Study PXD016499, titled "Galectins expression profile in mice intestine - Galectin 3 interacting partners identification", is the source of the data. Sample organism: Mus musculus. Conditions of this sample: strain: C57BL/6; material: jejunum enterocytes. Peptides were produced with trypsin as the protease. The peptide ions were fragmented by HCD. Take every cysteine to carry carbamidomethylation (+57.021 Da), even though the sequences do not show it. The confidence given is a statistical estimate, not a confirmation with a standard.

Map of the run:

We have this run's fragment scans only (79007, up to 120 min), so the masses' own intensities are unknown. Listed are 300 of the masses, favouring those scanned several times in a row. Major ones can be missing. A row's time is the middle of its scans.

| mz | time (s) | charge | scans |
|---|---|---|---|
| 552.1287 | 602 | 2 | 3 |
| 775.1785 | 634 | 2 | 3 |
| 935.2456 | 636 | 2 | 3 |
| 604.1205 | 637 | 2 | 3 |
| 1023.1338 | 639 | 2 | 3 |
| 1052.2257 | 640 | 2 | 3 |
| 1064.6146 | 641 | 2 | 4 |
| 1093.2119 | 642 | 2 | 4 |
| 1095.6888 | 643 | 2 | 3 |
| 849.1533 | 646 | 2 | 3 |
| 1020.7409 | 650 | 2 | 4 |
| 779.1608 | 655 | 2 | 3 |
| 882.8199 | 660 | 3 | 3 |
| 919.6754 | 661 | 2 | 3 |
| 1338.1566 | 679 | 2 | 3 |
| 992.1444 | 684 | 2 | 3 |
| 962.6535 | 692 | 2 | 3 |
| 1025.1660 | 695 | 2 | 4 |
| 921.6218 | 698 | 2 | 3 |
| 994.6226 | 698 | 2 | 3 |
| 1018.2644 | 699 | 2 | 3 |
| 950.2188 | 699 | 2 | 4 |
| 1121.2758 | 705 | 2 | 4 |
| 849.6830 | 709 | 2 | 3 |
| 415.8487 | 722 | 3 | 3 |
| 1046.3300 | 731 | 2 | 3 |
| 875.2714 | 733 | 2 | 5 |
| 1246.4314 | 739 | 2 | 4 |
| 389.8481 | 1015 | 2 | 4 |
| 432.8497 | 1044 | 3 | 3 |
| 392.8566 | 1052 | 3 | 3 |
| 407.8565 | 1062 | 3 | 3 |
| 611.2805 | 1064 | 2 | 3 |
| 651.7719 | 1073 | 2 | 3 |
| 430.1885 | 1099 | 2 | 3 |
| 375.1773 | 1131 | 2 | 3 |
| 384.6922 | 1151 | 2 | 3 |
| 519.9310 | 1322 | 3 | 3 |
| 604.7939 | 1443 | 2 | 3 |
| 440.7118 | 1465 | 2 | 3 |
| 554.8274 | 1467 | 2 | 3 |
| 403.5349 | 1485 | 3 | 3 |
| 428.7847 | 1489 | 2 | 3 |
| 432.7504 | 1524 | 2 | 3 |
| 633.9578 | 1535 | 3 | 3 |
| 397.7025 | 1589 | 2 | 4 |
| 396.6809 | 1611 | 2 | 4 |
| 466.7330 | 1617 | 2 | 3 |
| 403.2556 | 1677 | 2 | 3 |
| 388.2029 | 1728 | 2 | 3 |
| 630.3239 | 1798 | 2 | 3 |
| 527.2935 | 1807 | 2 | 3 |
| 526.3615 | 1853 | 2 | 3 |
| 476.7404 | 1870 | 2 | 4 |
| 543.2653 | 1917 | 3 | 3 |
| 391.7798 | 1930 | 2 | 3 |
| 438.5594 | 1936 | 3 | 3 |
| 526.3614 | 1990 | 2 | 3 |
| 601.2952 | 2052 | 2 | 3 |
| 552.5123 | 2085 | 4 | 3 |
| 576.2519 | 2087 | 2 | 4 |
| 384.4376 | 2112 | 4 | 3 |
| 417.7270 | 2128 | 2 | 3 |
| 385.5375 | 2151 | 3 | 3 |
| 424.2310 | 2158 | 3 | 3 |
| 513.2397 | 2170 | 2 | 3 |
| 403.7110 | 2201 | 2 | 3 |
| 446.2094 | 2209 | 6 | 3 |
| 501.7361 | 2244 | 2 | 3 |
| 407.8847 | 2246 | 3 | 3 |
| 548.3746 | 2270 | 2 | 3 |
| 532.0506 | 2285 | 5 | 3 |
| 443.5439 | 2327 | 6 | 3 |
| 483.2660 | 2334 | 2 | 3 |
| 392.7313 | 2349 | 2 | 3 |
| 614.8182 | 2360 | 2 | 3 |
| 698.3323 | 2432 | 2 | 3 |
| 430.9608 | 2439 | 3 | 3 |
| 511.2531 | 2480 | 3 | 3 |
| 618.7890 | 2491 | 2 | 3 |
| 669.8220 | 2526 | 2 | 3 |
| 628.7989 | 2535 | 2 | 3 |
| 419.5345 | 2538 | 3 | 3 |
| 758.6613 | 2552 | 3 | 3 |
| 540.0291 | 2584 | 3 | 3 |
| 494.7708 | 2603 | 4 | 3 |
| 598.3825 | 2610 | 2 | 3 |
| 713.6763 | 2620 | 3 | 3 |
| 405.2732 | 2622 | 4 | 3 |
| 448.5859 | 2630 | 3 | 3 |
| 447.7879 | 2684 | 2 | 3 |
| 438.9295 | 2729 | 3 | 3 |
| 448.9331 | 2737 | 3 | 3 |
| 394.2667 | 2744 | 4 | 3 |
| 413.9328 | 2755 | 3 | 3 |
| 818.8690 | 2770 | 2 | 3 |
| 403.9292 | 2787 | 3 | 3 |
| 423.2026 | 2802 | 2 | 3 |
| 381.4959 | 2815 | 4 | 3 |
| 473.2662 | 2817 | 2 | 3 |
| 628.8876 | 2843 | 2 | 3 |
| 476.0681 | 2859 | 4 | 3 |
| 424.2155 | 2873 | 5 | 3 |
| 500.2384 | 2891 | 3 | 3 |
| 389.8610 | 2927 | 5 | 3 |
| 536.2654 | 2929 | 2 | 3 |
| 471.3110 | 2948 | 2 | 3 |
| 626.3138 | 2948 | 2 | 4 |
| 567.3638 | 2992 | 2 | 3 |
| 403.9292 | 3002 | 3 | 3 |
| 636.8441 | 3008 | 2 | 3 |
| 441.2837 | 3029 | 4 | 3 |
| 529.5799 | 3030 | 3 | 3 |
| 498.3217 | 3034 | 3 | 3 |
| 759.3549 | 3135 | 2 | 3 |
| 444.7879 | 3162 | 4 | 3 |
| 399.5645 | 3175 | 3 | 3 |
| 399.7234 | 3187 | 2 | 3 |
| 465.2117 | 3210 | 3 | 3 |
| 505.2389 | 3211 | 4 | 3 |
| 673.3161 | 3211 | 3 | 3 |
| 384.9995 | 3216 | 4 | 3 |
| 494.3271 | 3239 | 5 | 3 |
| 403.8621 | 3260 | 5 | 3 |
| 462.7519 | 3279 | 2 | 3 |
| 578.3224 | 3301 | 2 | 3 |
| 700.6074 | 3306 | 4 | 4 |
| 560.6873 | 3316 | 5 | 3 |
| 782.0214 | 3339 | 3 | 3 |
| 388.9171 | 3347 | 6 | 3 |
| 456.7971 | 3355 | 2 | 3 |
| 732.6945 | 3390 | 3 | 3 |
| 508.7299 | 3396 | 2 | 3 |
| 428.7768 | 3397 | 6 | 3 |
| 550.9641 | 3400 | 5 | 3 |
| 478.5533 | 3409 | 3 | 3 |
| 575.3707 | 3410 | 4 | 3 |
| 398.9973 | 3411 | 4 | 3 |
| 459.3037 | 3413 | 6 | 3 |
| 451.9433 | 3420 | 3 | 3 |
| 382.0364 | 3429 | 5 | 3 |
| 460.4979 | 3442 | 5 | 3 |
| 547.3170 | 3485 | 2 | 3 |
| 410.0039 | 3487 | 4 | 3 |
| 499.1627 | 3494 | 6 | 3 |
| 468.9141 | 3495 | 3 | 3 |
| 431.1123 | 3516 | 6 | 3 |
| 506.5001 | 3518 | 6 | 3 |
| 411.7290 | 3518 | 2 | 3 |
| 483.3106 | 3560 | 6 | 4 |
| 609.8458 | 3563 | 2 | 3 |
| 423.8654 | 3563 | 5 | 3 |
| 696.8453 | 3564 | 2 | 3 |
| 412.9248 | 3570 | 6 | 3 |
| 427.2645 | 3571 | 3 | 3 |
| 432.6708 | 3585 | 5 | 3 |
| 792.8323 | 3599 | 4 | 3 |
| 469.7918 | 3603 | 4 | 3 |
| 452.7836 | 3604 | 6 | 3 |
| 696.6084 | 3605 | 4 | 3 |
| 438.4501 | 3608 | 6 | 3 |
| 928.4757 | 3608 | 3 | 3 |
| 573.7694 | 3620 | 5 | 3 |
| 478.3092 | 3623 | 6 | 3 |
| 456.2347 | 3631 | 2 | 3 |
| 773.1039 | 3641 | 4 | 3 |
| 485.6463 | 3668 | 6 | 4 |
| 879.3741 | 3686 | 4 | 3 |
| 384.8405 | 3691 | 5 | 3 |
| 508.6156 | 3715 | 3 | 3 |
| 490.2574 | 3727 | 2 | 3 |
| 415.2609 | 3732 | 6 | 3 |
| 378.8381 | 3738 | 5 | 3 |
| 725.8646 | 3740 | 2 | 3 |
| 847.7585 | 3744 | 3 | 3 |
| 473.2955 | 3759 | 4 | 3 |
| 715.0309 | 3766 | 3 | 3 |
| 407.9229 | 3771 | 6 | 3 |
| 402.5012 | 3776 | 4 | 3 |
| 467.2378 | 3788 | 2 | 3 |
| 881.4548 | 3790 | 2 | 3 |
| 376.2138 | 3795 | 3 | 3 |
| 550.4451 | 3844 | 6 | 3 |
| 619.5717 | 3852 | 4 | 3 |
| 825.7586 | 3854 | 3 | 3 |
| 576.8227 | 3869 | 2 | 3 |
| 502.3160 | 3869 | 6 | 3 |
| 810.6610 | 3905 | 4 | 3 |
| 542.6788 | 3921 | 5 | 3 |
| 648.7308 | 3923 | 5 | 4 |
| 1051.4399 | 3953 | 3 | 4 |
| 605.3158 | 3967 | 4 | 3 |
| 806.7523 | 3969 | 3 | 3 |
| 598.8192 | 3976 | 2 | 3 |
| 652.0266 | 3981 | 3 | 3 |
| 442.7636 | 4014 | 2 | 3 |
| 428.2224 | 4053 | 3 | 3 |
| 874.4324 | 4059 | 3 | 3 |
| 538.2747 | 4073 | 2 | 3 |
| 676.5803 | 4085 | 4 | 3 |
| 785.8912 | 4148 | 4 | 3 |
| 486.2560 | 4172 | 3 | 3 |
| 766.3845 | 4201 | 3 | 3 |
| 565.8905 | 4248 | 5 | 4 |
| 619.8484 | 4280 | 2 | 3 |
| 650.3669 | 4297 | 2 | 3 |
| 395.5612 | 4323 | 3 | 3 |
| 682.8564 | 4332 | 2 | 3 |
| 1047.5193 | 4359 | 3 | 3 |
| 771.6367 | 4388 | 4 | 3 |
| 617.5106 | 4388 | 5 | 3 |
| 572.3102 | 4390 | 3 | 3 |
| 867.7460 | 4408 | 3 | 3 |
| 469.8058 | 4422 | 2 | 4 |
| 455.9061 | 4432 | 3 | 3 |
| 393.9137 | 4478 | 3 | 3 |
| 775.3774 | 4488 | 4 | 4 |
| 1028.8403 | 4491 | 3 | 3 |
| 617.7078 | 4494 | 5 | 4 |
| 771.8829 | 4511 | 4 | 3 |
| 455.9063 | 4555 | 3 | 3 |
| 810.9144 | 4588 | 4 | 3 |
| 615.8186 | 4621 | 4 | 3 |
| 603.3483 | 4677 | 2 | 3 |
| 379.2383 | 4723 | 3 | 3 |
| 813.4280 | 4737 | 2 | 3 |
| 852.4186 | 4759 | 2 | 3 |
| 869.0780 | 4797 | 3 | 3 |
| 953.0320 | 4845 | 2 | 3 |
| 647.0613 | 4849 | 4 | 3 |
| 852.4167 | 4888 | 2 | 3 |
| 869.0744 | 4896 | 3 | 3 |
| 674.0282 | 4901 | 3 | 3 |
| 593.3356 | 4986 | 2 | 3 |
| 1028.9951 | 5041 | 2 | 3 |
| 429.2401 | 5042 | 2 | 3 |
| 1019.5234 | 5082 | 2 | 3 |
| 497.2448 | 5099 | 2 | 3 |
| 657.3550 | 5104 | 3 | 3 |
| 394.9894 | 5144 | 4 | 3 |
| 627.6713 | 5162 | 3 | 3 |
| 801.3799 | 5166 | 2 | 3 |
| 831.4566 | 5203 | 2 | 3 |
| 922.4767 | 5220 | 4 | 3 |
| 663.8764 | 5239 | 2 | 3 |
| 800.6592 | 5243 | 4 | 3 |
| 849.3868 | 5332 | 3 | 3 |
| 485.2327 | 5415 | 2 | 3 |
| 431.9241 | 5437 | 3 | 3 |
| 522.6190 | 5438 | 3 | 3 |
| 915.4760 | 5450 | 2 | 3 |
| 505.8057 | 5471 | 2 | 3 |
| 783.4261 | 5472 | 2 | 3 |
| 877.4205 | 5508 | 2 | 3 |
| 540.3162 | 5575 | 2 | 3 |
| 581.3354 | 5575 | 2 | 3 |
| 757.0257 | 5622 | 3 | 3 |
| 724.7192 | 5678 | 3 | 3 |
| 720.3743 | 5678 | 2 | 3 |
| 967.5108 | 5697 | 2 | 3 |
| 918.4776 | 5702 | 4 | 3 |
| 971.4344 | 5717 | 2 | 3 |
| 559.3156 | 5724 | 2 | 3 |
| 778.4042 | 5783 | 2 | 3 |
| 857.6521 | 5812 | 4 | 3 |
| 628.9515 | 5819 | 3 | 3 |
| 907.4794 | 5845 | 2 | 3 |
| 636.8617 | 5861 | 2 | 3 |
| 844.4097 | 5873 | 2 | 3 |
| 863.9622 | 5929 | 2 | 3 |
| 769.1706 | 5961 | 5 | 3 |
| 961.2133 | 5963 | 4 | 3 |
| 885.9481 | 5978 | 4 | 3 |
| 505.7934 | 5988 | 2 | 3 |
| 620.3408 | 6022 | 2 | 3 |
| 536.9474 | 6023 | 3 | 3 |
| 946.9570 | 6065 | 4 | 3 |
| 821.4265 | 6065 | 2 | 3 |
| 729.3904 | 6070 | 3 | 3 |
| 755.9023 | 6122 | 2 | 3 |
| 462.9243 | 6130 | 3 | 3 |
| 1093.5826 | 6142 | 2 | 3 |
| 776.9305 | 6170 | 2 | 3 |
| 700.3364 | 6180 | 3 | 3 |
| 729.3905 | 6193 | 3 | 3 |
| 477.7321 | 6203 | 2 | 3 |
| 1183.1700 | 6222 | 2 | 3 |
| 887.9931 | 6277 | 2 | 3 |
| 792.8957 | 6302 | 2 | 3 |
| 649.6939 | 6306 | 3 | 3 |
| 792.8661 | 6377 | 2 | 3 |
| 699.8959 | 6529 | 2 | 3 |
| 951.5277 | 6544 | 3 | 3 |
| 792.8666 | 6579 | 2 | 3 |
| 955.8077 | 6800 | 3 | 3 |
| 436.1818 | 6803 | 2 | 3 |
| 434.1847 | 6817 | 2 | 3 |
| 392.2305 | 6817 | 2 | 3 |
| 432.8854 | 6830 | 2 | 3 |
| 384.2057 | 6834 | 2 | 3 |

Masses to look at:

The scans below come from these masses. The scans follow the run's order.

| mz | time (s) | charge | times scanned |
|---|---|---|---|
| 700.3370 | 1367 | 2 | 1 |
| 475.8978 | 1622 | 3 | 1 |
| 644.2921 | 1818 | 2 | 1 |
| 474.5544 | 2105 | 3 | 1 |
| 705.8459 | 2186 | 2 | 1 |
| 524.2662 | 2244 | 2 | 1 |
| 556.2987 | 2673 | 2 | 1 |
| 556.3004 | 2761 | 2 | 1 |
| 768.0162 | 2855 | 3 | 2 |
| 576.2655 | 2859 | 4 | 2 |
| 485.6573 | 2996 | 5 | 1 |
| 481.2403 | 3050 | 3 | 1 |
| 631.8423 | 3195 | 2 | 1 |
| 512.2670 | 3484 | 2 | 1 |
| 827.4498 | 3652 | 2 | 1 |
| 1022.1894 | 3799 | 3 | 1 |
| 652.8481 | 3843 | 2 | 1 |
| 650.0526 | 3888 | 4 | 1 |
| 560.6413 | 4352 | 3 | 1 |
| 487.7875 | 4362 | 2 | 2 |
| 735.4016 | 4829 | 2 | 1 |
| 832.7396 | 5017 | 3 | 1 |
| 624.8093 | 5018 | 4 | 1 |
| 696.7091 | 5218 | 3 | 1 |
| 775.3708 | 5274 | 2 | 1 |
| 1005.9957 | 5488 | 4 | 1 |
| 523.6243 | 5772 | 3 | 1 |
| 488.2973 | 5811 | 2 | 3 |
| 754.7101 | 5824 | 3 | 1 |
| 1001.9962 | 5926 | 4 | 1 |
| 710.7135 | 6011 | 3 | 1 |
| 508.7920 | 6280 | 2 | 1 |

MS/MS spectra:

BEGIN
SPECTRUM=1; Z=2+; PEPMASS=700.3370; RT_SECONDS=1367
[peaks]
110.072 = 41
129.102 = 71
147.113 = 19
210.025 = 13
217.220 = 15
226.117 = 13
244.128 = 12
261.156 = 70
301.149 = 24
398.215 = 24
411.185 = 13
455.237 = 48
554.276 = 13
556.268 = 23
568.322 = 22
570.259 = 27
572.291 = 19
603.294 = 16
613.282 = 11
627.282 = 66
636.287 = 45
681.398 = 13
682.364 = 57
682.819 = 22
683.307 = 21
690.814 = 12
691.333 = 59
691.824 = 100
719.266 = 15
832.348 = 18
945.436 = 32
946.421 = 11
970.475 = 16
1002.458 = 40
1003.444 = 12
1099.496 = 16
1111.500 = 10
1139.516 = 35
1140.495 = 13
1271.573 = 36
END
Top hit: KGDECELLGHNK [99%]
Interpreted peaks:
m/z 110.072: immonium H
m/z 129.102: y1-H2O
m/z 147.113: y1
m/z 244.128: y2-NH3
m/z 261.156: y2
m/z 301.149: b3
m/z 398.215: y3
m/z 455.237: y4
m/z 568.322: y5
m/z 570.259: b10++
m/z 627.282: b11++
m/z 636.287: y11++
m/z 681.398: y6
m/z 691.333: parent-H2O++
m/z 691.824: parent-NH3++
m/z 719.266: b6
m/z 832.348: b7
m/z 945.436: b8
m/z 970.475: y8
m/z 1002.458: b9
m/z 1139.516: b10
m/z 1271.573: y11

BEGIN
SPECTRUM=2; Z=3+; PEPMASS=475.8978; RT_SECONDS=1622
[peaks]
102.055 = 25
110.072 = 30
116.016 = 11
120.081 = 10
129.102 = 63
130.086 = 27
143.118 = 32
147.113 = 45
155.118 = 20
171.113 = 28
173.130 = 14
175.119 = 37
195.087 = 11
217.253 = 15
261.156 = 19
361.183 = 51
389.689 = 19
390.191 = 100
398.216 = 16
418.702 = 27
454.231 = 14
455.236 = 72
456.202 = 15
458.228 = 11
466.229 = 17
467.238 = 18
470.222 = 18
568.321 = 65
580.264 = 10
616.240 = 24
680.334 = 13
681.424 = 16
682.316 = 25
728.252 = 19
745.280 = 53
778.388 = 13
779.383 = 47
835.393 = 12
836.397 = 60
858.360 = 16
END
Against scan 1, the neutral mass is about 26.01 Da heavier. The peaks in common include scan 1's y1, y2, y3, y4 and y5. Shifted by that mass: that scan's b6 to 745.280, b7 to 858.360.
Top hit: (+26)-KGDECELLGHNK [80%]
Interpreted peaks:
m/z 102.055: immonium E
m/z 110.072: immonium H
m/z 129.102: y1-H2O
m/z 130.086: y1-NH3
m/z 147.113: y1
m/z 155.118: b1
m/z 261.156: y2
m/z 398.216: y3
m/z 455.236: y4
m/z 470.222: parent-NH3+++
m/z 568.321: y5
m/z 616.240: b5
m/z 728.252: b6-NH3
m/z 745.280: b6
m/z 858.360: b7

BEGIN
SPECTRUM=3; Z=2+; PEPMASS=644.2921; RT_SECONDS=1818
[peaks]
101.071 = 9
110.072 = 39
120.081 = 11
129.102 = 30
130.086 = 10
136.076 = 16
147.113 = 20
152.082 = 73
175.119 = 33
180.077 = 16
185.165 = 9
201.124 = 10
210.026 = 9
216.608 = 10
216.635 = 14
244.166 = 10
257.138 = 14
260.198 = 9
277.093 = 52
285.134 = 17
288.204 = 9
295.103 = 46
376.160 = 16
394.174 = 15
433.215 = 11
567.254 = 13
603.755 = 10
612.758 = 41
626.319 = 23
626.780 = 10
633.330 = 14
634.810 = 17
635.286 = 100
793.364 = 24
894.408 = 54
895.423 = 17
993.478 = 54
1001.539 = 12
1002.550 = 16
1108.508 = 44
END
Top hit: (ac)-HDVTCTVSGGGR [85%]
Interpreted peaks:
m/z 110.072: immonium H
m/z 152.082: a1
m/z 175.119: y1
m/z 180.077: b1
m/z 201.124: int. VT
m/z 277.093: b2-H2O
m/z 295.103: b2
m/z 376.160: b3-H2O
m/z 394.174: b3
m/z 433.215: y5
m/z 633.330: y7
m/z 635.286: parent-H2O++
m/z 793.364: y8
m/z 894.408: y9
m/z 993.478: y10
m/z 1108.508: y11

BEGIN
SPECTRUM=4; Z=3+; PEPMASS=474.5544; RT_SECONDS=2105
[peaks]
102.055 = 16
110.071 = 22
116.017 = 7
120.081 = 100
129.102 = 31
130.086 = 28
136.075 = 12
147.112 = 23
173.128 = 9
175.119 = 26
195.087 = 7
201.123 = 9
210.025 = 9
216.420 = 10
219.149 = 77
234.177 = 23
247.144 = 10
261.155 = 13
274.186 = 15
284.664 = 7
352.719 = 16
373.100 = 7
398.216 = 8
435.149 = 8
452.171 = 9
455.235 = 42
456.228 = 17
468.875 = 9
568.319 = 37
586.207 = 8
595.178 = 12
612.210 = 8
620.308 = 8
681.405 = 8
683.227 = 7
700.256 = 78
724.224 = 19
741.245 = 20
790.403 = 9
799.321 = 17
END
Relative to scan 1, the neutral mass is about 21.98 Da heavier. The peaks in common include that scan's y1, y2, y3, y4, y5 and y6. Moved by the same mass: scan 1's b6 to 741.245.
Top hit: KGDECELLGHNK with a sodium ion in place of a proton (+21.982 Da) (unlocalised) [90%]
Interpreted peaks:
m/z 102.055: immonium E
m/z 110.071: immonium H
m/z 129.102: y1-H2O
m/z 130.086: y1-NH3
m/z 147.112: y1
m/z 261.155: y2
m/z 284.664: y5++
m/z 398.216: y3
m/z 435.149: b4-NH3
m/z 452.171: b4
m/z 455.235: y4
m/z 468.875: parent-NH3+++
m/z 568.319: y5
m/z 595.178: b5-NH3
m/z 612.210: b5
m/z 681.405: y6
m/z 724.224: b6-NH3
m/z 741.245: b6

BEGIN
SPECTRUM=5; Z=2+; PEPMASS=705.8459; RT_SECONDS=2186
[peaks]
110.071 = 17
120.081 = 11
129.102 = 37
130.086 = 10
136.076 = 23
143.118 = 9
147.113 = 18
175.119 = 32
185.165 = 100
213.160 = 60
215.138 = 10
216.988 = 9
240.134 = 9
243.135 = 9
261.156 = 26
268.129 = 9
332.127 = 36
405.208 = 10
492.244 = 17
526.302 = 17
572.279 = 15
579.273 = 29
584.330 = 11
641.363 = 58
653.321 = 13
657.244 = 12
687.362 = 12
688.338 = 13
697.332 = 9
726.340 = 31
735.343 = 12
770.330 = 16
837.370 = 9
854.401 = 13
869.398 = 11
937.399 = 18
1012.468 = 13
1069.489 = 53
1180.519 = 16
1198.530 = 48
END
Top hit: VLEGGTQFSSGSNK [99%]
Interpreted peaks:
m/z 120.081: immonium F
m/z 129.102: y1-H2O
m/z 130.086: y1-NH3
m/z 147.113: y1
m/z 185.165: a2
m/z 213.160: b2
m/z 215.138: int. LE-CO
m/z 243.135: int. LE
m/z 261.156: y2
m/z 405.208: y4
m/z 492.244: y5
m/z 579.273: y6
m/z 697.332: parent-NH3++
m/z 726.340: y7
m/z 837.370: y8-NH3
m/z 854.401: y8
m/z 1012.468: y10
m/z 1069.489: y11
m/z 1180.519: y12-H2O
m/z 1198.530: y12

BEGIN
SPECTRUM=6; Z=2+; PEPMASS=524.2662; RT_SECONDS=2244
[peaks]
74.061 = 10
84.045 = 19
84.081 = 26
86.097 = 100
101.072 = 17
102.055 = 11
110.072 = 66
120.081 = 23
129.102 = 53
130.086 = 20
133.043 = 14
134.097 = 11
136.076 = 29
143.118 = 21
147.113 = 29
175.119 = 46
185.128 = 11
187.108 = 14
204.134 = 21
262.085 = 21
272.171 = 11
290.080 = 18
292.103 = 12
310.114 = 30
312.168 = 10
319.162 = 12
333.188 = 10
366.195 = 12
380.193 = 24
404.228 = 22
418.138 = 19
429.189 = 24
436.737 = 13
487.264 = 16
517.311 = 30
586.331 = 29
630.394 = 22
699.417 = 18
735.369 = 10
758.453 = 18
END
Top hit: CEQLLASAR [99%]
Interpreted peaks:
m/z 84.045: immonium E-H2O
m/z 86.097: immonium L/I
m/z 101.072: immonium Q
m/z 102.055: immonium E
m/z 133.043: a1
m/z 175.119: y1
m/z 262.085: a2
m/z 290.080: b2
m/z 333.188: y3
m/z 404.228: y4
m/z 418.138: b3
m/z 517.311: y5
m/z 630.394: y6
m/z 758.453: y7

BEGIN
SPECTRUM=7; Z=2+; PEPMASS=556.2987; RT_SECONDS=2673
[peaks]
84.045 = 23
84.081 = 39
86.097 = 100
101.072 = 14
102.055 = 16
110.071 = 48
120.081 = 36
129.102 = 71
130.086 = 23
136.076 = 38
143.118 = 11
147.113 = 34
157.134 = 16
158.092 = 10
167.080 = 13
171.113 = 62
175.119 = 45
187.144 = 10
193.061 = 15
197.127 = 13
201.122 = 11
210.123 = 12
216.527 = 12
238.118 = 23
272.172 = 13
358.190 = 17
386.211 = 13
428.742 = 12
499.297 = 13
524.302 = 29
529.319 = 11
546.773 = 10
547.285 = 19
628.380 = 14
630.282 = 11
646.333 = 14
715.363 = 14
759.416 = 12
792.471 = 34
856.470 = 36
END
Top hit: (+26)-ASAPLPYGGPR [85%]
Interpreted peaks:
m/z 86.097: immonium L/I
m/z 136.076: immonium Y
m/z 158.092: y1-NH3
m/z 167.080: b2-H2O
m/z 175.119: y1
m/z 238.118: b3-H2O
m/z 272.172: y2
m/z 386.211: y4
m/z 428.742: y8++
m/z 646.333: y6
m/z 759.416: y7
m/z 856.470: y8

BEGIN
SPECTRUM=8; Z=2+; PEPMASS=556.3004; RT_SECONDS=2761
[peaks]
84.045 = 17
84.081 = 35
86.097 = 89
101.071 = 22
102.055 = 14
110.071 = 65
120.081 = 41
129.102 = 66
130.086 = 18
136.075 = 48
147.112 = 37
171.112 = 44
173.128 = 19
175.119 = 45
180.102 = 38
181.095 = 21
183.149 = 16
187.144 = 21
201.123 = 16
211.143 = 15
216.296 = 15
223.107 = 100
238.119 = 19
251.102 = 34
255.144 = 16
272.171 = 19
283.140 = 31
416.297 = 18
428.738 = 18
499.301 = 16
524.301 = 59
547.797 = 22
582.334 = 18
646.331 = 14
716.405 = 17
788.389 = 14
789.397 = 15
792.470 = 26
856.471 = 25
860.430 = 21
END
Top hit: (+26)-ASAPLPYGGPR [35%]
Interpreted peaks:
m/z 86.097: immonium L/I
m/z 136.075: immonium Y
m/z 175.119: y1
m/z 238.119: b3-H2O
m/z 255.144: y2-NH3
m/z 272.171: y2
m/z 428.738: y8++
m/z 646.331: y6
m/z 856.471: y8

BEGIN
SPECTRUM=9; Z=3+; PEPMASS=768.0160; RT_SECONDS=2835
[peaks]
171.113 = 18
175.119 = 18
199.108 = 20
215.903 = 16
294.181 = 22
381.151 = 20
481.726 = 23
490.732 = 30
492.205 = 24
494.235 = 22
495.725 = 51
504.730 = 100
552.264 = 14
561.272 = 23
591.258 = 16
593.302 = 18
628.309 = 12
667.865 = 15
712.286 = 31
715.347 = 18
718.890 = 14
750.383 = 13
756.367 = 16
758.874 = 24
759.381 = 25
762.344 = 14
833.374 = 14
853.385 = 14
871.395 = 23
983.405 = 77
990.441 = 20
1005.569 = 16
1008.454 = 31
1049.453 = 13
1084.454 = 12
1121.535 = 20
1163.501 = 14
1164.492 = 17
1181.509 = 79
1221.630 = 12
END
Top hit: EGGHIVYDHLPTPSSPHESEN [99%]
Interpreted peaks:
m/z 171.113: int. PT-CO
m/z 199.108: int. PT
m/z 381.151: b4
m/z 492.205: y9++
m/z 494.235: b5
m/z 495.725: b9-H2O++
m/z 504.730: b9++
m/z 552.264: b10-H2O++
m/z 561.272: b10++
m/z 591.258: y11++
m/z 593.302: b6
m/z 712.286: y6
m/z 756.367: b7
m/z 762.344: parent-NH3+++
m/z 853.385: b8-H2O
m/z 871.395: b8
m/z 983.405: y9
m/z 990.441: b9-H2O
m/z 1008.454: b9
m/z 1084.454: y10
m/z 1121.535: b10
m/z 1163.501: y11-H2O
m/z 1181.509: y11

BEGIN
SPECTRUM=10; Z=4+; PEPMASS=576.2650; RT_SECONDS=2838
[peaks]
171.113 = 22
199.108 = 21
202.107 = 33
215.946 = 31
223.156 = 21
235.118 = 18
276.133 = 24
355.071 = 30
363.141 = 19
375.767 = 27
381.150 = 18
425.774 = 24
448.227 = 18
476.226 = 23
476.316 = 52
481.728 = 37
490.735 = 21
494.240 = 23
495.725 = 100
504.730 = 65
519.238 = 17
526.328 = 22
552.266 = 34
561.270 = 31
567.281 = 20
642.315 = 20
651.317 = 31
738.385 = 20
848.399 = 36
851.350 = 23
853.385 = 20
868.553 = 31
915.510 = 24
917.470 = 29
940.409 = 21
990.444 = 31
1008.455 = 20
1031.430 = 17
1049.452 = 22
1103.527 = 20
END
The same neutral mass as scan 9, in a different charge state and at about the same time. The peaks in common include that scan's b4, b5, b9, b9++ and b10++.
Top hit: EGGHIVYDHLPTPSSPHESEN [60%]
Interpreted peaks:
m/z 363.141: b4-H2O
m/z 381.150: b4
m/z 476.226: b5-H2O
m/z 494.240: b5
m/z 495.725: b9-H2O++
m/z 504.730: b9++
m/z 552.266: b10-H2O++
m/z 561.270: b10++
m/z 567.281: int. PTPSSP
m/z 651.317: b12-H2O++
m/z 853.385: b8-H2O
m/z 990.444: b9-H2O
m/z 1008.455: b9
m/z 1103.527: b10-H2O

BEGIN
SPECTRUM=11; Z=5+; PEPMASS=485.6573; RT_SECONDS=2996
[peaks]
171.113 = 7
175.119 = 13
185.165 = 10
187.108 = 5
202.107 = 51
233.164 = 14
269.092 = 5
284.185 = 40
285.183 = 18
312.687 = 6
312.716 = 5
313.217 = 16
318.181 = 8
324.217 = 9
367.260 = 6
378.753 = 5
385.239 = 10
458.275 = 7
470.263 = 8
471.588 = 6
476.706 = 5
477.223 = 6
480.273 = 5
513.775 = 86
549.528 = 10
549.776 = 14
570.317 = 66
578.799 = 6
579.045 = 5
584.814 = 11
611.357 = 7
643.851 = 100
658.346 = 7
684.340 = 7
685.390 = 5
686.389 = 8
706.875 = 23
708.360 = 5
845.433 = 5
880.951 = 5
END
Top hit: LVQSHVANYPFHERPPTYLR [90%]
Interpreted peaks:
m/z 175.119: y1
m/z 185.165: a2
m/z 471.588: y11+++
m/z 584.814: y9++
m/z 658.346: y10++
m/z 706.875: y11++
m/z 845.433: y13++
m/z 880.951: y14++

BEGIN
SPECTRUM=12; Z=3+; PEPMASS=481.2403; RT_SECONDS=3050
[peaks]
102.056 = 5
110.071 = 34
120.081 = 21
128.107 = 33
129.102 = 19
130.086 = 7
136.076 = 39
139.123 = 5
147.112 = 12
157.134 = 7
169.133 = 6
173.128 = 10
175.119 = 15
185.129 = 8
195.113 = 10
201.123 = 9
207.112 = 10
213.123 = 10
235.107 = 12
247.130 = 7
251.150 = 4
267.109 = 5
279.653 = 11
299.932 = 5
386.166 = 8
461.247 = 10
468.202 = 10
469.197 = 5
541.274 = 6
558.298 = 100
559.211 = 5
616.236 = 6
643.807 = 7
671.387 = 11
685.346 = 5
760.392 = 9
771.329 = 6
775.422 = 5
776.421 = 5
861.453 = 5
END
Top hit: (ac)-LGYEEHIPGQTR [85%]
Interpreted peaks:
m/z 102.056: immonium E
m/z 110.071: immonium H
m/z 128.107: a1
m/z 136.076: immonium Y
m/z 175.119: y1
m/z 185.129: a2
m/z 195.113: b2-H2O
m/z 213.123: b2
m/z 251.150: int. HI
m/z 267.109: int. EH
m/z 279.653: y5++
m/z 386.166: b6++
m/z 461.247: y4
m/z 541.274: y5-NH3
m/z 558.298: y5
m/z 559.211: int. YEEH
m/z 643.807: y11++
m/z 671.387: y6
m/z 771.329: b6

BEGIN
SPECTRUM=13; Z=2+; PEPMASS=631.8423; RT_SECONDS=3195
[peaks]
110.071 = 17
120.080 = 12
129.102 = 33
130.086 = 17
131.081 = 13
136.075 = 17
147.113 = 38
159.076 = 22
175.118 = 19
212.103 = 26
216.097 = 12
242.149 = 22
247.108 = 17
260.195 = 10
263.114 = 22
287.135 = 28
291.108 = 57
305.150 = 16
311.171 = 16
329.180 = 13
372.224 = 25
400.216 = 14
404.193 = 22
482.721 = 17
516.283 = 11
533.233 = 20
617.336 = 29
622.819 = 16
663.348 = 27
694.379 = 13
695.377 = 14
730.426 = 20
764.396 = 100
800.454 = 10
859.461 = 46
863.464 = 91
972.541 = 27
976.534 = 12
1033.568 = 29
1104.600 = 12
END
Top hit: ASAGLVTCGSVLK [99%]
Interpreted peaks:
m/z 129.102: y1-H2O
m/z 130.086: y1-NH3
m/z 131.081: a2
m/z 147.113: y1
m/z 159.076: b2
m/z 212.103: b3-H2O
m/z 216.097: int. SAG
m/z 242.149: int. AGL
m/z 260.195: y2
m/z 287.135: b4
m/z 329.180: int. SAGL
m/z 372.224: a5
m/z 400.216: b5
m/z 663.348: y6
m/z 764.396: y7
m/z 863.464: y8
m/z 976.534: y9
m/z 1033.568: y10
m/z 1104.600: y11

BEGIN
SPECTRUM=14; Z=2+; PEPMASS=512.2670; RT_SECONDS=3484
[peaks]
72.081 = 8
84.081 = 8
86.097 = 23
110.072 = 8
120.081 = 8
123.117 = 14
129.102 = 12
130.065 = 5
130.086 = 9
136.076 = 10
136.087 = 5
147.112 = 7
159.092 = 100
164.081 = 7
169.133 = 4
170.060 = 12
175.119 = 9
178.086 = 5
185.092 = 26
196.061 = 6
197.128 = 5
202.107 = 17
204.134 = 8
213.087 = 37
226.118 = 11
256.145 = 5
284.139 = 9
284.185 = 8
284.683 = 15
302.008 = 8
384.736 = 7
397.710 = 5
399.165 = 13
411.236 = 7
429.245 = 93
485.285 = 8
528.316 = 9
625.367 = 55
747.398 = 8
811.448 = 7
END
Top hit: DPWPVPQGK [99%]
Interpreted peaks:
m/z 72.081: immonium V
m/z 84.081: immonium K-NH3
m/z 129.102: y1-H2O
m/z 130.086: y1-NH3
m/z 147.112: y1
m/z 159.092: immonium W
m/z 169.133: int. PV-CO
m/z 185.092: a2
m/z 197.128: int. PV
m/z 204.134: y2
m/z 213.087: b2
m/z 226.118: int. PQ
m/z 256.145: y5-NH3++
m/z 284.139: int. PW
m/z 397.710: y7-NH3++
m/z 399.165: b3
m/z 411.236: y4-H2O
m/z 429.245: y4
m/z 528.316: y5
m/z 625.367: y6
m/z 811.448: y7

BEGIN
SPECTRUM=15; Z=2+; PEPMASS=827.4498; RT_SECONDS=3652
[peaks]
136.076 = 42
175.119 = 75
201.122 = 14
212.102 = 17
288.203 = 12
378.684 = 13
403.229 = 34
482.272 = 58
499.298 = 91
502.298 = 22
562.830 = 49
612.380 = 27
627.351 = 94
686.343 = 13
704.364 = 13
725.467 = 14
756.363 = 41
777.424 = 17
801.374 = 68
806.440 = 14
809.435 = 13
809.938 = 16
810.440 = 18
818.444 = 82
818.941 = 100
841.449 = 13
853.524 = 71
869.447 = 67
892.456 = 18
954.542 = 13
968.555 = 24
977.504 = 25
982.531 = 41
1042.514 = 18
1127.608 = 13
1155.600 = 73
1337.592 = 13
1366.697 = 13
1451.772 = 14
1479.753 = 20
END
Top hit: LSAEERDQLLPNLR [99%]
Interpreted peaks:
m/z 175.119: y1
m/z 201.122: b2
m/z 212.102: int. PN
m/z 288.203: y2
m/z 482.272: y4-NH3
m/z 499.298: y4
m/z 562.830: y9++
m/z 612.380: y5
m/z 627.351: y10++
m/z 686.343: b6
m/z 725.467: y6
m/z 801.374: b7
m/z 818.444: parent-H2O++
m/z 818.941: parent-NH3++
m/z 853.524: y7
m/z 968.555: y8
m/z 1042.514: b9
m/z 1127.608: a10
m/z 1155.600: b10
m/z 1366.697: b12

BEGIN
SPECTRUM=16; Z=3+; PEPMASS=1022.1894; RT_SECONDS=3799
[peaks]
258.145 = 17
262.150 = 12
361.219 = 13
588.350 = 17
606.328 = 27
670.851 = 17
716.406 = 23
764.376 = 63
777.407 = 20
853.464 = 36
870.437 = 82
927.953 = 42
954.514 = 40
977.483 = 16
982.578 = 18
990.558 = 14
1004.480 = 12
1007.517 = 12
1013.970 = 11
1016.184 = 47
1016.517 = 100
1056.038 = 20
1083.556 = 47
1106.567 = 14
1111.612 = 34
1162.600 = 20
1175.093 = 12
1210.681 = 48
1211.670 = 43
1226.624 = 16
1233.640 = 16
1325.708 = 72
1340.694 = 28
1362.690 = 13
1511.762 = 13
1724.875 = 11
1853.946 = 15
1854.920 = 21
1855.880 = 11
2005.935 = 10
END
Top hit: SGLLAGDRLVEVN(deam)GENVEKETHQQVVSR [99%]
Interpreted peaks:
m/z 258.145: b3
m/z 262.150: y2
m/z 361.219: y3
m/z 588.350: y5
m/z 606.328: y10++
m/z 670.851: y11++
m/z 716.406: y6
m/z 777.407: y13++
m/z 853.464: y7
m/z 870.437: y15++
m/z 927.953: y16++
m/z 954.514: y8
m/z 977.483: y17++
m/z 982.578: b10
m/z 1016.184: parent-H2O+++
m/z 1016.517: parent-NH3+++
m/z 1056.038: b20++
m/z 1083.556: y9
m/z 1106.567: b21++
m/z 1111.612: b11
m/z 1175.093: b22++
m/z 1210.681: b12
m/z 1325.708: b13
m/z 1340.694: y11
m/z 1511.762: b15
m/z 1724.875: b17
m/z 1853.946: b18
m/z 1854.920: y16

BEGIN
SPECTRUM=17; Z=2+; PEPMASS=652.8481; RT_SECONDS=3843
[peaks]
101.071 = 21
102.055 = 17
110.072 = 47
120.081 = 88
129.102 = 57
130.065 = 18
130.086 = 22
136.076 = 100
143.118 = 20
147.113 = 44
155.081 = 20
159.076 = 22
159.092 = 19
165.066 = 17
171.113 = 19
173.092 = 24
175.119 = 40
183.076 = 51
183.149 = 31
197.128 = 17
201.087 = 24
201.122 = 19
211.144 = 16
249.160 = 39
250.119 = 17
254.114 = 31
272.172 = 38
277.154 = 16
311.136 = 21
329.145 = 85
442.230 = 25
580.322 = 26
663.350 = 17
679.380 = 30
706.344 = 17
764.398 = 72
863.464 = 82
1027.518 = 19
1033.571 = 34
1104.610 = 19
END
Against scan 13, the neutral mass is about 42.01 Da heavier. Shared peaks include that scan's y1, y6, y7, y8, y10 and y11. Shifted by that mass: that scan's b2 to 201.087, b4 to 329.145, b5 to 442.230.
Top hit: (ac)-ASAGLVTCGSVLK [80%]
Interpreted peaks:
m/z 129.102: y1-H2O
m/z 130.086: y1-NH3
m/z 143.118: int. GL-CO
m/z 147.113: y1
m/z 159.076: int. SA
m/z 171.113: int. GL
m/z 173.092: a2
m/z 183.076: b2-H2O
m/z 201.087: b2
m/z 201.122: int. VT
m/z 254.114: b3-H2O
m/z 311.136: b4-H2O
m/z 329.145: b4
m/z 442.230: b5
m/z 663.350: y6
m/z 764.398: y7
m/z 863.464: y8
m/z 1033.571: y10
m/z 1104.610: y11

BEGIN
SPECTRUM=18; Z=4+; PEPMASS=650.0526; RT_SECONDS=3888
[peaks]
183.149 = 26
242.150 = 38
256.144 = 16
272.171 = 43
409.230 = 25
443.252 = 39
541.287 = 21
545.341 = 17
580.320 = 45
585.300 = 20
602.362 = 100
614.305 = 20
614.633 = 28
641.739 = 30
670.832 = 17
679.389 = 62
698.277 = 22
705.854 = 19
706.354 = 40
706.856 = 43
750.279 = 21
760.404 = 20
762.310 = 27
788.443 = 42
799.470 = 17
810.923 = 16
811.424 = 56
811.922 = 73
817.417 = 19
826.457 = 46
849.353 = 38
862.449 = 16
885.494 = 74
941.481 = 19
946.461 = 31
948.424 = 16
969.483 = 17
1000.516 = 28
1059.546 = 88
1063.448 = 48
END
Top hit: DLENHHNDCFIQLSNPNIAAM(ox)K [60%]
Interpreted peaks:
m/z 641.739: b10++
m/z 698.277: b11++
m/z 760.404: y7
m/z 762.310: b12++
Apparently also in the isolation window: ASYGHSM(ox)VVDPWGTVVAR/3 at m/z 649.98, with y5 545.341, y6 602.362, y7 788.443, b8 849.353, y8 885.494, b9 948.424, y9 1000.516, b10 1063.448

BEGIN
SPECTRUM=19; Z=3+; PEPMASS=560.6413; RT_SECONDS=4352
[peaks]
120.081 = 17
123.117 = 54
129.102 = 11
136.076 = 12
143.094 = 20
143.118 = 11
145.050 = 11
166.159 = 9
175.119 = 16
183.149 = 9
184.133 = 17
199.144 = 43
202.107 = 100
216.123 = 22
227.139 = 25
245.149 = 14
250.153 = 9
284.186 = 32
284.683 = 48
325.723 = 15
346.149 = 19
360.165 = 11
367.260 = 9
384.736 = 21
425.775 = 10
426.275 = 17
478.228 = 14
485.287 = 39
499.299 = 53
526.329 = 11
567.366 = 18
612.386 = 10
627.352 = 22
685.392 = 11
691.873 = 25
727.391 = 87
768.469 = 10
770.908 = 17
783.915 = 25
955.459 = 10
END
Compared with scan 15, this peptide measures about 26.02 Da heavier. Recurring here: scan 15's y1, y4, y5 and y10++. Shifted by that mass: that scan's b2 to 227.139.
Top hit: (+26)-LSAEERDQLLPNLR [65%]
Interpreted peaks:
m/z 175.119: y1
m/z 199.144: a2
m/z 227.139: b2
m/z 250.153: y4++
m/z 478.228: b8++
m/z 499.299: y4
m/z 612.386: y5
m/z 627.352: y10++
m/z 691.873: y11++
m/z 727.391: y12++
m/z 770.908: y13++

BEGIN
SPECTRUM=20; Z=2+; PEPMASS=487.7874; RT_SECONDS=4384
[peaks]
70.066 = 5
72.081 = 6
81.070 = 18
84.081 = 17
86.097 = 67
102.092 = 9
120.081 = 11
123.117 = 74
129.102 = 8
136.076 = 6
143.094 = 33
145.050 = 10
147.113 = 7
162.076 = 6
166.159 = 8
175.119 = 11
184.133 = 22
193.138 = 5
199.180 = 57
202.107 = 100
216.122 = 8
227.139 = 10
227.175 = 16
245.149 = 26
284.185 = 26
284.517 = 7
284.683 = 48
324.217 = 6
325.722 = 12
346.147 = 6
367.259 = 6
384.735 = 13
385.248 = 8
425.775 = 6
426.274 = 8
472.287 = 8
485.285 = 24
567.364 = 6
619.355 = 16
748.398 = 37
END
Top hit: LIEFSPLR [99%]
Interpreted peaks:
m/z 70.066: immonium P
m/z 86.097: immonium L/I
m/z 120.081: immonium F
m/z 175.119: y1
m/z 199.180: a2
m/z 227.175: b2
m/z 472.287: y4
m/z 619.355: y5
m/z 748.398: y6

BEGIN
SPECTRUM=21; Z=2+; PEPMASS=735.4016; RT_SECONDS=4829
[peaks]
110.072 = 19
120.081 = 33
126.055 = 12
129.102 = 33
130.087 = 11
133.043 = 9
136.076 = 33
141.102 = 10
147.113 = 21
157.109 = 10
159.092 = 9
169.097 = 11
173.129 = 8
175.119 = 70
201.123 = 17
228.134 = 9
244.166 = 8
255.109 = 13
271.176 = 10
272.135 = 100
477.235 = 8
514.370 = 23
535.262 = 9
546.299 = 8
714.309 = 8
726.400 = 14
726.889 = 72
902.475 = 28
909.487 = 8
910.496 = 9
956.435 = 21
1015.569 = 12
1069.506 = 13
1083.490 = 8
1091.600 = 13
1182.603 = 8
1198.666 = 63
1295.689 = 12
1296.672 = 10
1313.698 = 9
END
Top hit: RDPSEEIEILLR [99%]
Interpreted peaks:
m/z 157.109: y1-H2O
m/z 175.119: y1
m/z 255.109: b2-NH3
m/z 271.176: y2-NH3
m/z 272.135: b2
m/z 514.370: y4
m/z 535.262: b9++
m/z 714.309: b6
m/z 726.400: parent-H2O++
m/z 726.889: parent-NH3++
m/z 956.435: b8
m/z 1069.506: b9
m/z 1182.603: b10
m/z 1198.666: y10
m/z 1295.689: b11
m/z 1296.672: y11-NH3
m/z 1313.698: y11

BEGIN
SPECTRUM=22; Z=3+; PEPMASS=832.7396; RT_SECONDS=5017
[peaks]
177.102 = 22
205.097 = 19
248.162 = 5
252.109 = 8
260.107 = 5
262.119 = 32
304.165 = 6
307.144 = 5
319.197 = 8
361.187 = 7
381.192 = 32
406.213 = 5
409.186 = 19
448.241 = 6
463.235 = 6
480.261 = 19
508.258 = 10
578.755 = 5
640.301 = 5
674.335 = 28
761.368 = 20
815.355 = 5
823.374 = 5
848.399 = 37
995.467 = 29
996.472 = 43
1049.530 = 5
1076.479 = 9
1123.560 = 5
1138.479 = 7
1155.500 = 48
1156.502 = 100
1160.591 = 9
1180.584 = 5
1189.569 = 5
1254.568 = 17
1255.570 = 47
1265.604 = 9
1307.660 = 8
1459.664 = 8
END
Top hit: HNIQFSSFDIFSDEEVRQGLK [60%]
Interpreted peaks:
m/z 252.109: b2
m/z 1076.479: b9
m/z 1160.591: y10
m/z 1189.569: b10
m/z 1307.660: y11

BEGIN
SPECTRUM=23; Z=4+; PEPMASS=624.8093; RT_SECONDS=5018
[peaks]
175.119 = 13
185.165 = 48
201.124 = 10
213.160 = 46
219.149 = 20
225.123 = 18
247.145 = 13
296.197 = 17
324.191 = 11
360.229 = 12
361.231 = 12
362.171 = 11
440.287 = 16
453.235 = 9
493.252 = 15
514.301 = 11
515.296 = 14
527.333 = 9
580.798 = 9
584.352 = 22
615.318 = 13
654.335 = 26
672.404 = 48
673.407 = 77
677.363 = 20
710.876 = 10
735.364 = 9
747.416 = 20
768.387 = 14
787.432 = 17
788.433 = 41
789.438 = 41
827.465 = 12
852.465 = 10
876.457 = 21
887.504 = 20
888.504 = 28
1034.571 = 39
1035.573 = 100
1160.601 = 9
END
Top hit: HNIQFSSFDIFSDEEVRQGLK [90%]
Interpreted peaks:
m/z 493.252: b4
m/z 580.798: y10++
m/z 584.352: y5-NH3
m/z 654.335: y11++
m/z 710.876: y12++
m/z 768.387: y13++
m/z 1160.601: y10

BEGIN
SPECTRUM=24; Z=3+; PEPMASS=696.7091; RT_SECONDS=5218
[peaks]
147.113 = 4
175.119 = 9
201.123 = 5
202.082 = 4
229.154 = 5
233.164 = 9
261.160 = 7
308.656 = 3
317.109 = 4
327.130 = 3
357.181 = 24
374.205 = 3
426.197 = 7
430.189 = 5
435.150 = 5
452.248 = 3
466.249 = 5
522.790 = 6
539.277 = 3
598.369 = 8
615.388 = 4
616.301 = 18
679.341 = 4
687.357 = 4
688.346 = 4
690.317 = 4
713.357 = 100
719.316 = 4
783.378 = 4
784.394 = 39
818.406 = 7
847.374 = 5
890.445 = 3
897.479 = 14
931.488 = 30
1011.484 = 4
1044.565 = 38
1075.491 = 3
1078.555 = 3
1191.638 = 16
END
Top hit: NSDLKPYIIFIAPPSQER [99%]
Interpreted peaks:
m/z 175.119: y1
m/z 202.082: b2
m/z 233.164: int. IF-CO
m/z 261.160: int. IF
m/z 308.656: y5++
m/z 317.109: b3
m/z 357.181: y6++
m/z 374.205: int. PYI
m/z 430.189: b4
m/z 466.249: b8++
m/z 522.790: b9++
m/z 616.301: y5
m/z 713.357: y6
m/z 784.394: y7
m/z 818.406: b7
m/z 897.479: y8
m/z 931.488: b8
m/z 1044.565: b9
m/z 1191.638: b10

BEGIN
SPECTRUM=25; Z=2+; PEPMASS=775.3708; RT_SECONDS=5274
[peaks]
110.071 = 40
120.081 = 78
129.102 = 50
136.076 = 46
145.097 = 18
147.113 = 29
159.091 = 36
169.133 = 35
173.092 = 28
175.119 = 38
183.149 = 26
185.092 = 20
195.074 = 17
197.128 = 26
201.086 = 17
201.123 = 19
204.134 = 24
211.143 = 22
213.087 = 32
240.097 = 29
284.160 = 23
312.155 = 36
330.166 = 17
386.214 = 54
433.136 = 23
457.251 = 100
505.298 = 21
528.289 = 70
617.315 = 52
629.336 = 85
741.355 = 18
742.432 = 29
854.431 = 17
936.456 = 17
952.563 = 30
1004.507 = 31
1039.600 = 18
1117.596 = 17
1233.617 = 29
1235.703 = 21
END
Top hit: (ac)-CTELNQAWTSLGK [35%]
Interpreted peaks:
m/z 129.102: y1-H2O
m/z 147.113: y1
m/z 159.091: immonium W
m/z 204.134: y2
m/z 433.136: b3
m/z 505.298: y5
m/z 1004.507: y9
m/z 1117.596: y10

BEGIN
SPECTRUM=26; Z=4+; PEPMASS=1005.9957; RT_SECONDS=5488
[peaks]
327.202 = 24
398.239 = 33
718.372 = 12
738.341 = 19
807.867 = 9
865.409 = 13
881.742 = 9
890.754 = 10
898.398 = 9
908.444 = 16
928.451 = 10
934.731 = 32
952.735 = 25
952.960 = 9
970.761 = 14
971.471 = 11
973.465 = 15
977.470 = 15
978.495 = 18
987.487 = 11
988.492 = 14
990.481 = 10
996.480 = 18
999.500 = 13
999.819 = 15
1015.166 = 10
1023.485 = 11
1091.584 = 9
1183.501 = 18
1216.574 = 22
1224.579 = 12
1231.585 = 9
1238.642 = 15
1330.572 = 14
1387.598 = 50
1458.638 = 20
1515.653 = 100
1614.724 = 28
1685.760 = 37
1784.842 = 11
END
Top hit: TQVCGILREELYQGDAFHQADTHIFIIM(ox)GASGDLAK [60%]
Interpreted peaks:
m/z 718.372: y8
m/z 865.409: y9
m/z 890.754: b23+++
m/z 908.444: b16-H2O++
m/z 928.451: b24+++
m/z 977.470: b25+++
m/z 978.495: y10
m/z 1015.166: b26+++
m/z 1091.584: y11
m/z 1216.574: b21++
m/z 1238.642: y12
Apparently also in the isolation window: NIVAVGAGFCDGLGFGDNTK/2 at m/z 1006.48, with b3 327.202, b4 398.239, y7 738.341, y11 1183.501, y12 1330.572, y13 1387.598, y14 1458.638, y15 1515.653, y16 1614.724, y17 1685.760, y18 1784.842

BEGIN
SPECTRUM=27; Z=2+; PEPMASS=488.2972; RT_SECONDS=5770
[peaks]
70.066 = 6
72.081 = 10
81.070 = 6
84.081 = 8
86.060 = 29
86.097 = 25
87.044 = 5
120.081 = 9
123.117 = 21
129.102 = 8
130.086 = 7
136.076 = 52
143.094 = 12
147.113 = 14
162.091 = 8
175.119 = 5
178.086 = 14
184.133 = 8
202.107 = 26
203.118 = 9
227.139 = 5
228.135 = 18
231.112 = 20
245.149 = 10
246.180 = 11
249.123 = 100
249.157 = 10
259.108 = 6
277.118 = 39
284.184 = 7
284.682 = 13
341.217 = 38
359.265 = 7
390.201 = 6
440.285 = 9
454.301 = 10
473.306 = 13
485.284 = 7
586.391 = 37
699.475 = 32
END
Top hit: (ac)-AYILNLVK [80%]
Interpreted peaks:
m/z 72.081: immonium V
m/z 84.081: immonium K-NH3
m/z 86.060: a1
m/z 86.097: immonium L/I
m/z 129.102: y1-H2O
m/z 130.086: y1-NH3
m/z 136.076: immonium Y
m/z 147.113: y1
m/z 228.135: int. LN
m/z 246.180: y2
m/z 249.123: a2
m/z 259.108: b2-H2O
m/z 277.118: b2
m/z 341.217: int. ILN
m/z 359.265: y3
m/z 390.201: b3
m/z 440.285: int. LNLV
m/z 454.301: int. ILNL
m/z 473.306: y4
m/z 586.391: y5
m/z 699.475: y6

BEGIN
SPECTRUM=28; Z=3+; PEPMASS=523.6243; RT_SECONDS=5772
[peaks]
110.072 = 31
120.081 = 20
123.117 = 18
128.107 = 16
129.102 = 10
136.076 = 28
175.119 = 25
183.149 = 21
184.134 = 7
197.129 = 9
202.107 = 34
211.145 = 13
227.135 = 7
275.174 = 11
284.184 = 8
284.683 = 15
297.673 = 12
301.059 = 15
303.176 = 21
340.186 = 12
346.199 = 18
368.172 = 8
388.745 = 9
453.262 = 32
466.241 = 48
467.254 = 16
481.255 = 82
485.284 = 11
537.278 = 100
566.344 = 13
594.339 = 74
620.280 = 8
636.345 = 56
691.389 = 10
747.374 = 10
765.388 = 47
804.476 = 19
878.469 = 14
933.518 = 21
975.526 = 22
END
Top hit: (+26)-LGFHLPLEVAYQR [85%]
Interpreted peaks:
m/z 110.072: immonium H
m/z 120.081: immonium F
m/z 136.076: immonium Y
m/z 175.119: y1
m/z 183.149: int. LP-CO
m/z 197.129: b2
m/z 211.145: int. LP
m/z 297.673: b5++
m/z 303.176: y2
m/z 340.186: int. PLE
m/z 346.199: b6++
m/z 453.262: a4
m/z 466.241: y3
m/z 481.255: b4
m/z 537.278: y4
m/z 566.344: a5
m/z 594.339: b5
m/z 636.345: y5
m/z 691.389: b6
m/z 747.374: y6-H2O
m/z 765.388: y6
m/z 804.476: b7
m/z 878.469: y7
m/z 933.518: b8
m/z 975.526: y8

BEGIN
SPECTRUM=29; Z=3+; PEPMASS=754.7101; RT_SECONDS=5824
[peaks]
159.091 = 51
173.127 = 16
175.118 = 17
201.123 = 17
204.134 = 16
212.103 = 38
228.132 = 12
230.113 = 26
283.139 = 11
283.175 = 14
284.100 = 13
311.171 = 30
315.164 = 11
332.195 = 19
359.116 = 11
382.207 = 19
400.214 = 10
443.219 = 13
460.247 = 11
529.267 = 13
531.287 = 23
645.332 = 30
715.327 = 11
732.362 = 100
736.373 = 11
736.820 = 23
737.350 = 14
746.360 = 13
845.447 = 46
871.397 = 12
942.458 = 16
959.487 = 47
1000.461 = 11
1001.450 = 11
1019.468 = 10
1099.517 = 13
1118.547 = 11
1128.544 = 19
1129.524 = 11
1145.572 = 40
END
Top hit: GATVAFLNDEVWNLSNAQQGK [99%]
Interpreted peaks:
m/z 159.091: immonium W
m/z 173.127: int. TV-CO
m/z 201.123: int. TV
m/z 204.134: y2
m/z 212.103: b3-H2O
m/z 228.132: int. LN
m/z 230.113: b3
m/z 311.171: b4-H2O
m/z 315.164: y3-NH3
m/z 332.195: y3
m/z 359.116: int. NDE
m/z 382.207: b5-H2O
m/z 400.214: b5
m/z 443.219: y4-NH3
m/z 460.247: y4
m/z 531.287: y5
m/z 645.332: y6
m/z 732.362: y7
m/z 845.447: y8
m/z 942.458: y9-NH3
m/z 959.487: y9
m/z 1001.450: b10-NH3
m/z 1128.544: y10-NH3
m/z 1145.572: y10

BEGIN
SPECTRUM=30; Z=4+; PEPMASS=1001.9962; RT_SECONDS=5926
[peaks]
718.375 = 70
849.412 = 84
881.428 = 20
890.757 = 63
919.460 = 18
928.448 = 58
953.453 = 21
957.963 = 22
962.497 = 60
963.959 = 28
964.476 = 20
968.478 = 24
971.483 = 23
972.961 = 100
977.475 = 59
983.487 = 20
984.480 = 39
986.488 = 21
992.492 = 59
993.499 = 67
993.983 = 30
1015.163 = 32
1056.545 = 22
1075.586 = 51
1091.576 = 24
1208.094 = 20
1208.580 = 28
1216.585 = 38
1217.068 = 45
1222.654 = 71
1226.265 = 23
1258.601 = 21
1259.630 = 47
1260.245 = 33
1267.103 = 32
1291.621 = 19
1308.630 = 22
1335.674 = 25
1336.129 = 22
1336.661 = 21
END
Top hit: TQVCGILREELYQGDAFHQADTHIFIIMGASGDLAK [90%]
Interpreted peaks:
m/z 718.375: y8
m/z 849.412: y9
m/z 890.757: b23+++
m/z 928.448: b24+++
m/z 962.497: y10
m/z 977.475: b25+++
m/z 983.487: y27+++
m/z 1015.163: b26+++
m/z 1075.586: y11
m/z 1208.094: y23++
m/z 1216.585: b21++
m/z 1222.654: y12
m/z 1226.265: y33+++
m/z 1258.601: b22-NH3++
m/z 1267.103: b22++

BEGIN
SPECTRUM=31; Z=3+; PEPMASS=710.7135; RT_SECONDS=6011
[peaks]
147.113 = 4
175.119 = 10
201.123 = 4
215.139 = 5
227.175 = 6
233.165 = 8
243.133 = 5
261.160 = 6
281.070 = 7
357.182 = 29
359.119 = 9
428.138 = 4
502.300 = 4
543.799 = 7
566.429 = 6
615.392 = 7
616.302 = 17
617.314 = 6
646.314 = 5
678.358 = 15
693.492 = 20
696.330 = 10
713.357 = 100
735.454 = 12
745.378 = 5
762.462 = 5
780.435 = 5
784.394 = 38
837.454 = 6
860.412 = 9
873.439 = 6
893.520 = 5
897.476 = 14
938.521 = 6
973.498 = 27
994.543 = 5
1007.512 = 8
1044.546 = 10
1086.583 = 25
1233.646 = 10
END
Against scan 24, the neutral mass is about 42.01 Da heavier. The peaks in common include that scan's y1, y5, y6, y6++, y7 and y8. Moved by the same mass, divided by the ion's charge: that scan's b3 to 359.119, b7 to 860.412, b8 to 973.498, b9 to 1086.583, b9++ to 543.799.
Top hit: (ac)-NSDLKPYIIFIAPPSQER [70%]
Interpreted peaks:
m/z 175.119: y1
m/z 227.175: int. II
m/z 233.165: int. IF-CO
m/z 261.160: int. IF
m/z 357.182: y6++
m/z 359.119: b3
m/z 502.300: int. LKPY
m/z 543.799: b9++
m/z 616.302: y5
m/z 696.330: y6-NH3
m/z 713.357: y6
m/z 784.394: y7
m/z 860.412: b7
m/z 897.476: y8
m/z 973.498: b8
m/z 1044.546: y9
m/z 1086.583: b9
m/z 1233.646: b10

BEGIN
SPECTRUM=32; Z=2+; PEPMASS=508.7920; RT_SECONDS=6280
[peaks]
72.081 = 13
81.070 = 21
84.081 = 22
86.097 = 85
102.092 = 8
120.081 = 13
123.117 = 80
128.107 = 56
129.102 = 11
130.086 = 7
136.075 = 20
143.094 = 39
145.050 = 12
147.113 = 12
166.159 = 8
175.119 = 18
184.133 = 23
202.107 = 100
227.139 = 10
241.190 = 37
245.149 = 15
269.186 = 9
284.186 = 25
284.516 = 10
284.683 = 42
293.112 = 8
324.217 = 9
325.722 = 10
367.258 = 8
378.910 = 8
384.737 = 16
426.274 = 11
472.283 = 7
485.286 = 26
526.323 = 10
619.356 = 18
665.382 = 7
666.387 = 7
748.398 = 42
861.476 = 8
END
Compared with scan 20, the neutral mass is about 42.01 Da heavier. Recurring here: that scan's y1, y4, y5 and y6. Shifted by that mass: that scan's b2 to 269.186.
Top hit: (ac)-LIEFSPLR [70%]
Interpreted peaks:
m/z 86.097: immonium L/I
m/z 120.081: immonium F
m/z 128.107: a1
m/z 175.119: y1
m/z 241.190: a2
m/z 269.186: b2
m/z 472.283: y4
m/z 619.356: y5
m/z 748.398: y6
m/z 861.476: y7

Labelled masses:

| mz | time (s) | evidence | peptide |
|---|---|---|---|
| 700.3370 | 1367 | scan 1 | KGDECELLGHNK |
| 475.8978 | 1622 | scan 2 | (+26)-KGDECELLGHNK (uncertain) |
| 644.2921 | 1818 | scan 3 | (ac)-HDVTCTVSGGGR |
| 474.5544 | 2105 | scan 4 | KGDECELLGHNK + a sodium ion in place of a proton (+21.982 Da) (site open) |
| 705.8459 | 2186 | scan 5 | VLEGGTQFSSGSNK |
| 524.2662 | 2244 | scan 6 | CEQLLASAR |
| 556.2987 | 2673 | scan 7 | (+26)-ASAPLPYGGPR |
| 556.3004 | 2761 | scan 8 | (+26)-ASAPLPYGGPR (only a guess) |
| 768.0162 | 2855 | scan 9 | EGGHIVYDHLPTPSSPHESEN |
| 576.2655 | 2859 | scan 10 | EGGHIVYDHLPTPSSPHESEN (uncertain) |
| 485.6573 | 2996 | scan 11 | LVQSHVANYPFHERPPTYLR |
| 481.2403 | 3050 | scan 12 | (ac)-LGYEEHIPGQTR |
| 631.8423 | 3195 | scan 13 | ASAGLVTCGSVLK |
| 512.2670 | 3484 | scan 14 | DPWPVPQGK |
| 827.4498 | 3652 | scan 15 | LSAEERDQLLPNLR |
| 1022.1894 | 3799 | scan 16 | SGLLAGDRLVEVN(deam)GENVEKETHQQVVSR |
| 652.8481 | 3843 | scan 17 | (ac)-ASAGLVTCGSVLK (uncertain) |
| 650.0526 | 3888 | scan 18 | DLENHHNDCFIQLSNPNIAAM(ox)K (uncertain) |
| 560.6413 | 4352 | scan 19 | (+26)-LSAEERDQLLPNLR (uncertain) |
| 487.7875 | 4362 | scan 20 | LIEFSPLR |
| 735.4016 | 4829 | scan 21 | RDPSEEIEILLR |
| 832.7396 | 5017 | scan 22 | HNIQFSSFDIFSDEEVRQGLK (uncertain) |
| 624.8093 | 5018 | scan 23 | HNIQFSSFDIFSDEEVRQGLK |
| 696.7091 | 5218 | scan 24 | NSDLKPYIIFIAPPSQER |
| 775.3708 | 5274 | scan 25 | (ac)-CTELNQAWTSLGK (only a guess) |
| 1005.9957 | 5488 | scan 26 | TQVCGILREELYQGDAFHQADTHIFIIM(ox)GASGDLAK (uncertain) |
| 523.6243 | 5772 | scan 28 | (+26)-LGFHLPLEVAYQR |
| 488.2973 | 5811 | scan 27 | (ac)-AYILNLVK (uncertain) |
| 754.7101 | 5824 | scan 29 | GATVAFLNDEVWNLSNAQQGK |
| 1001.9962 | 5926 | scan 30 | TQVCGILREELYQGDAFHQADTHIFIIMGASGDLAK |
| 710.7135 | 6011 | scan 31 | (ac)-NSDLKPYIIFIAPPSQER (uncertain) |
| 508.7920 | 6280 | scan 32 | (ac)-LIEFSPLR (uncertain) |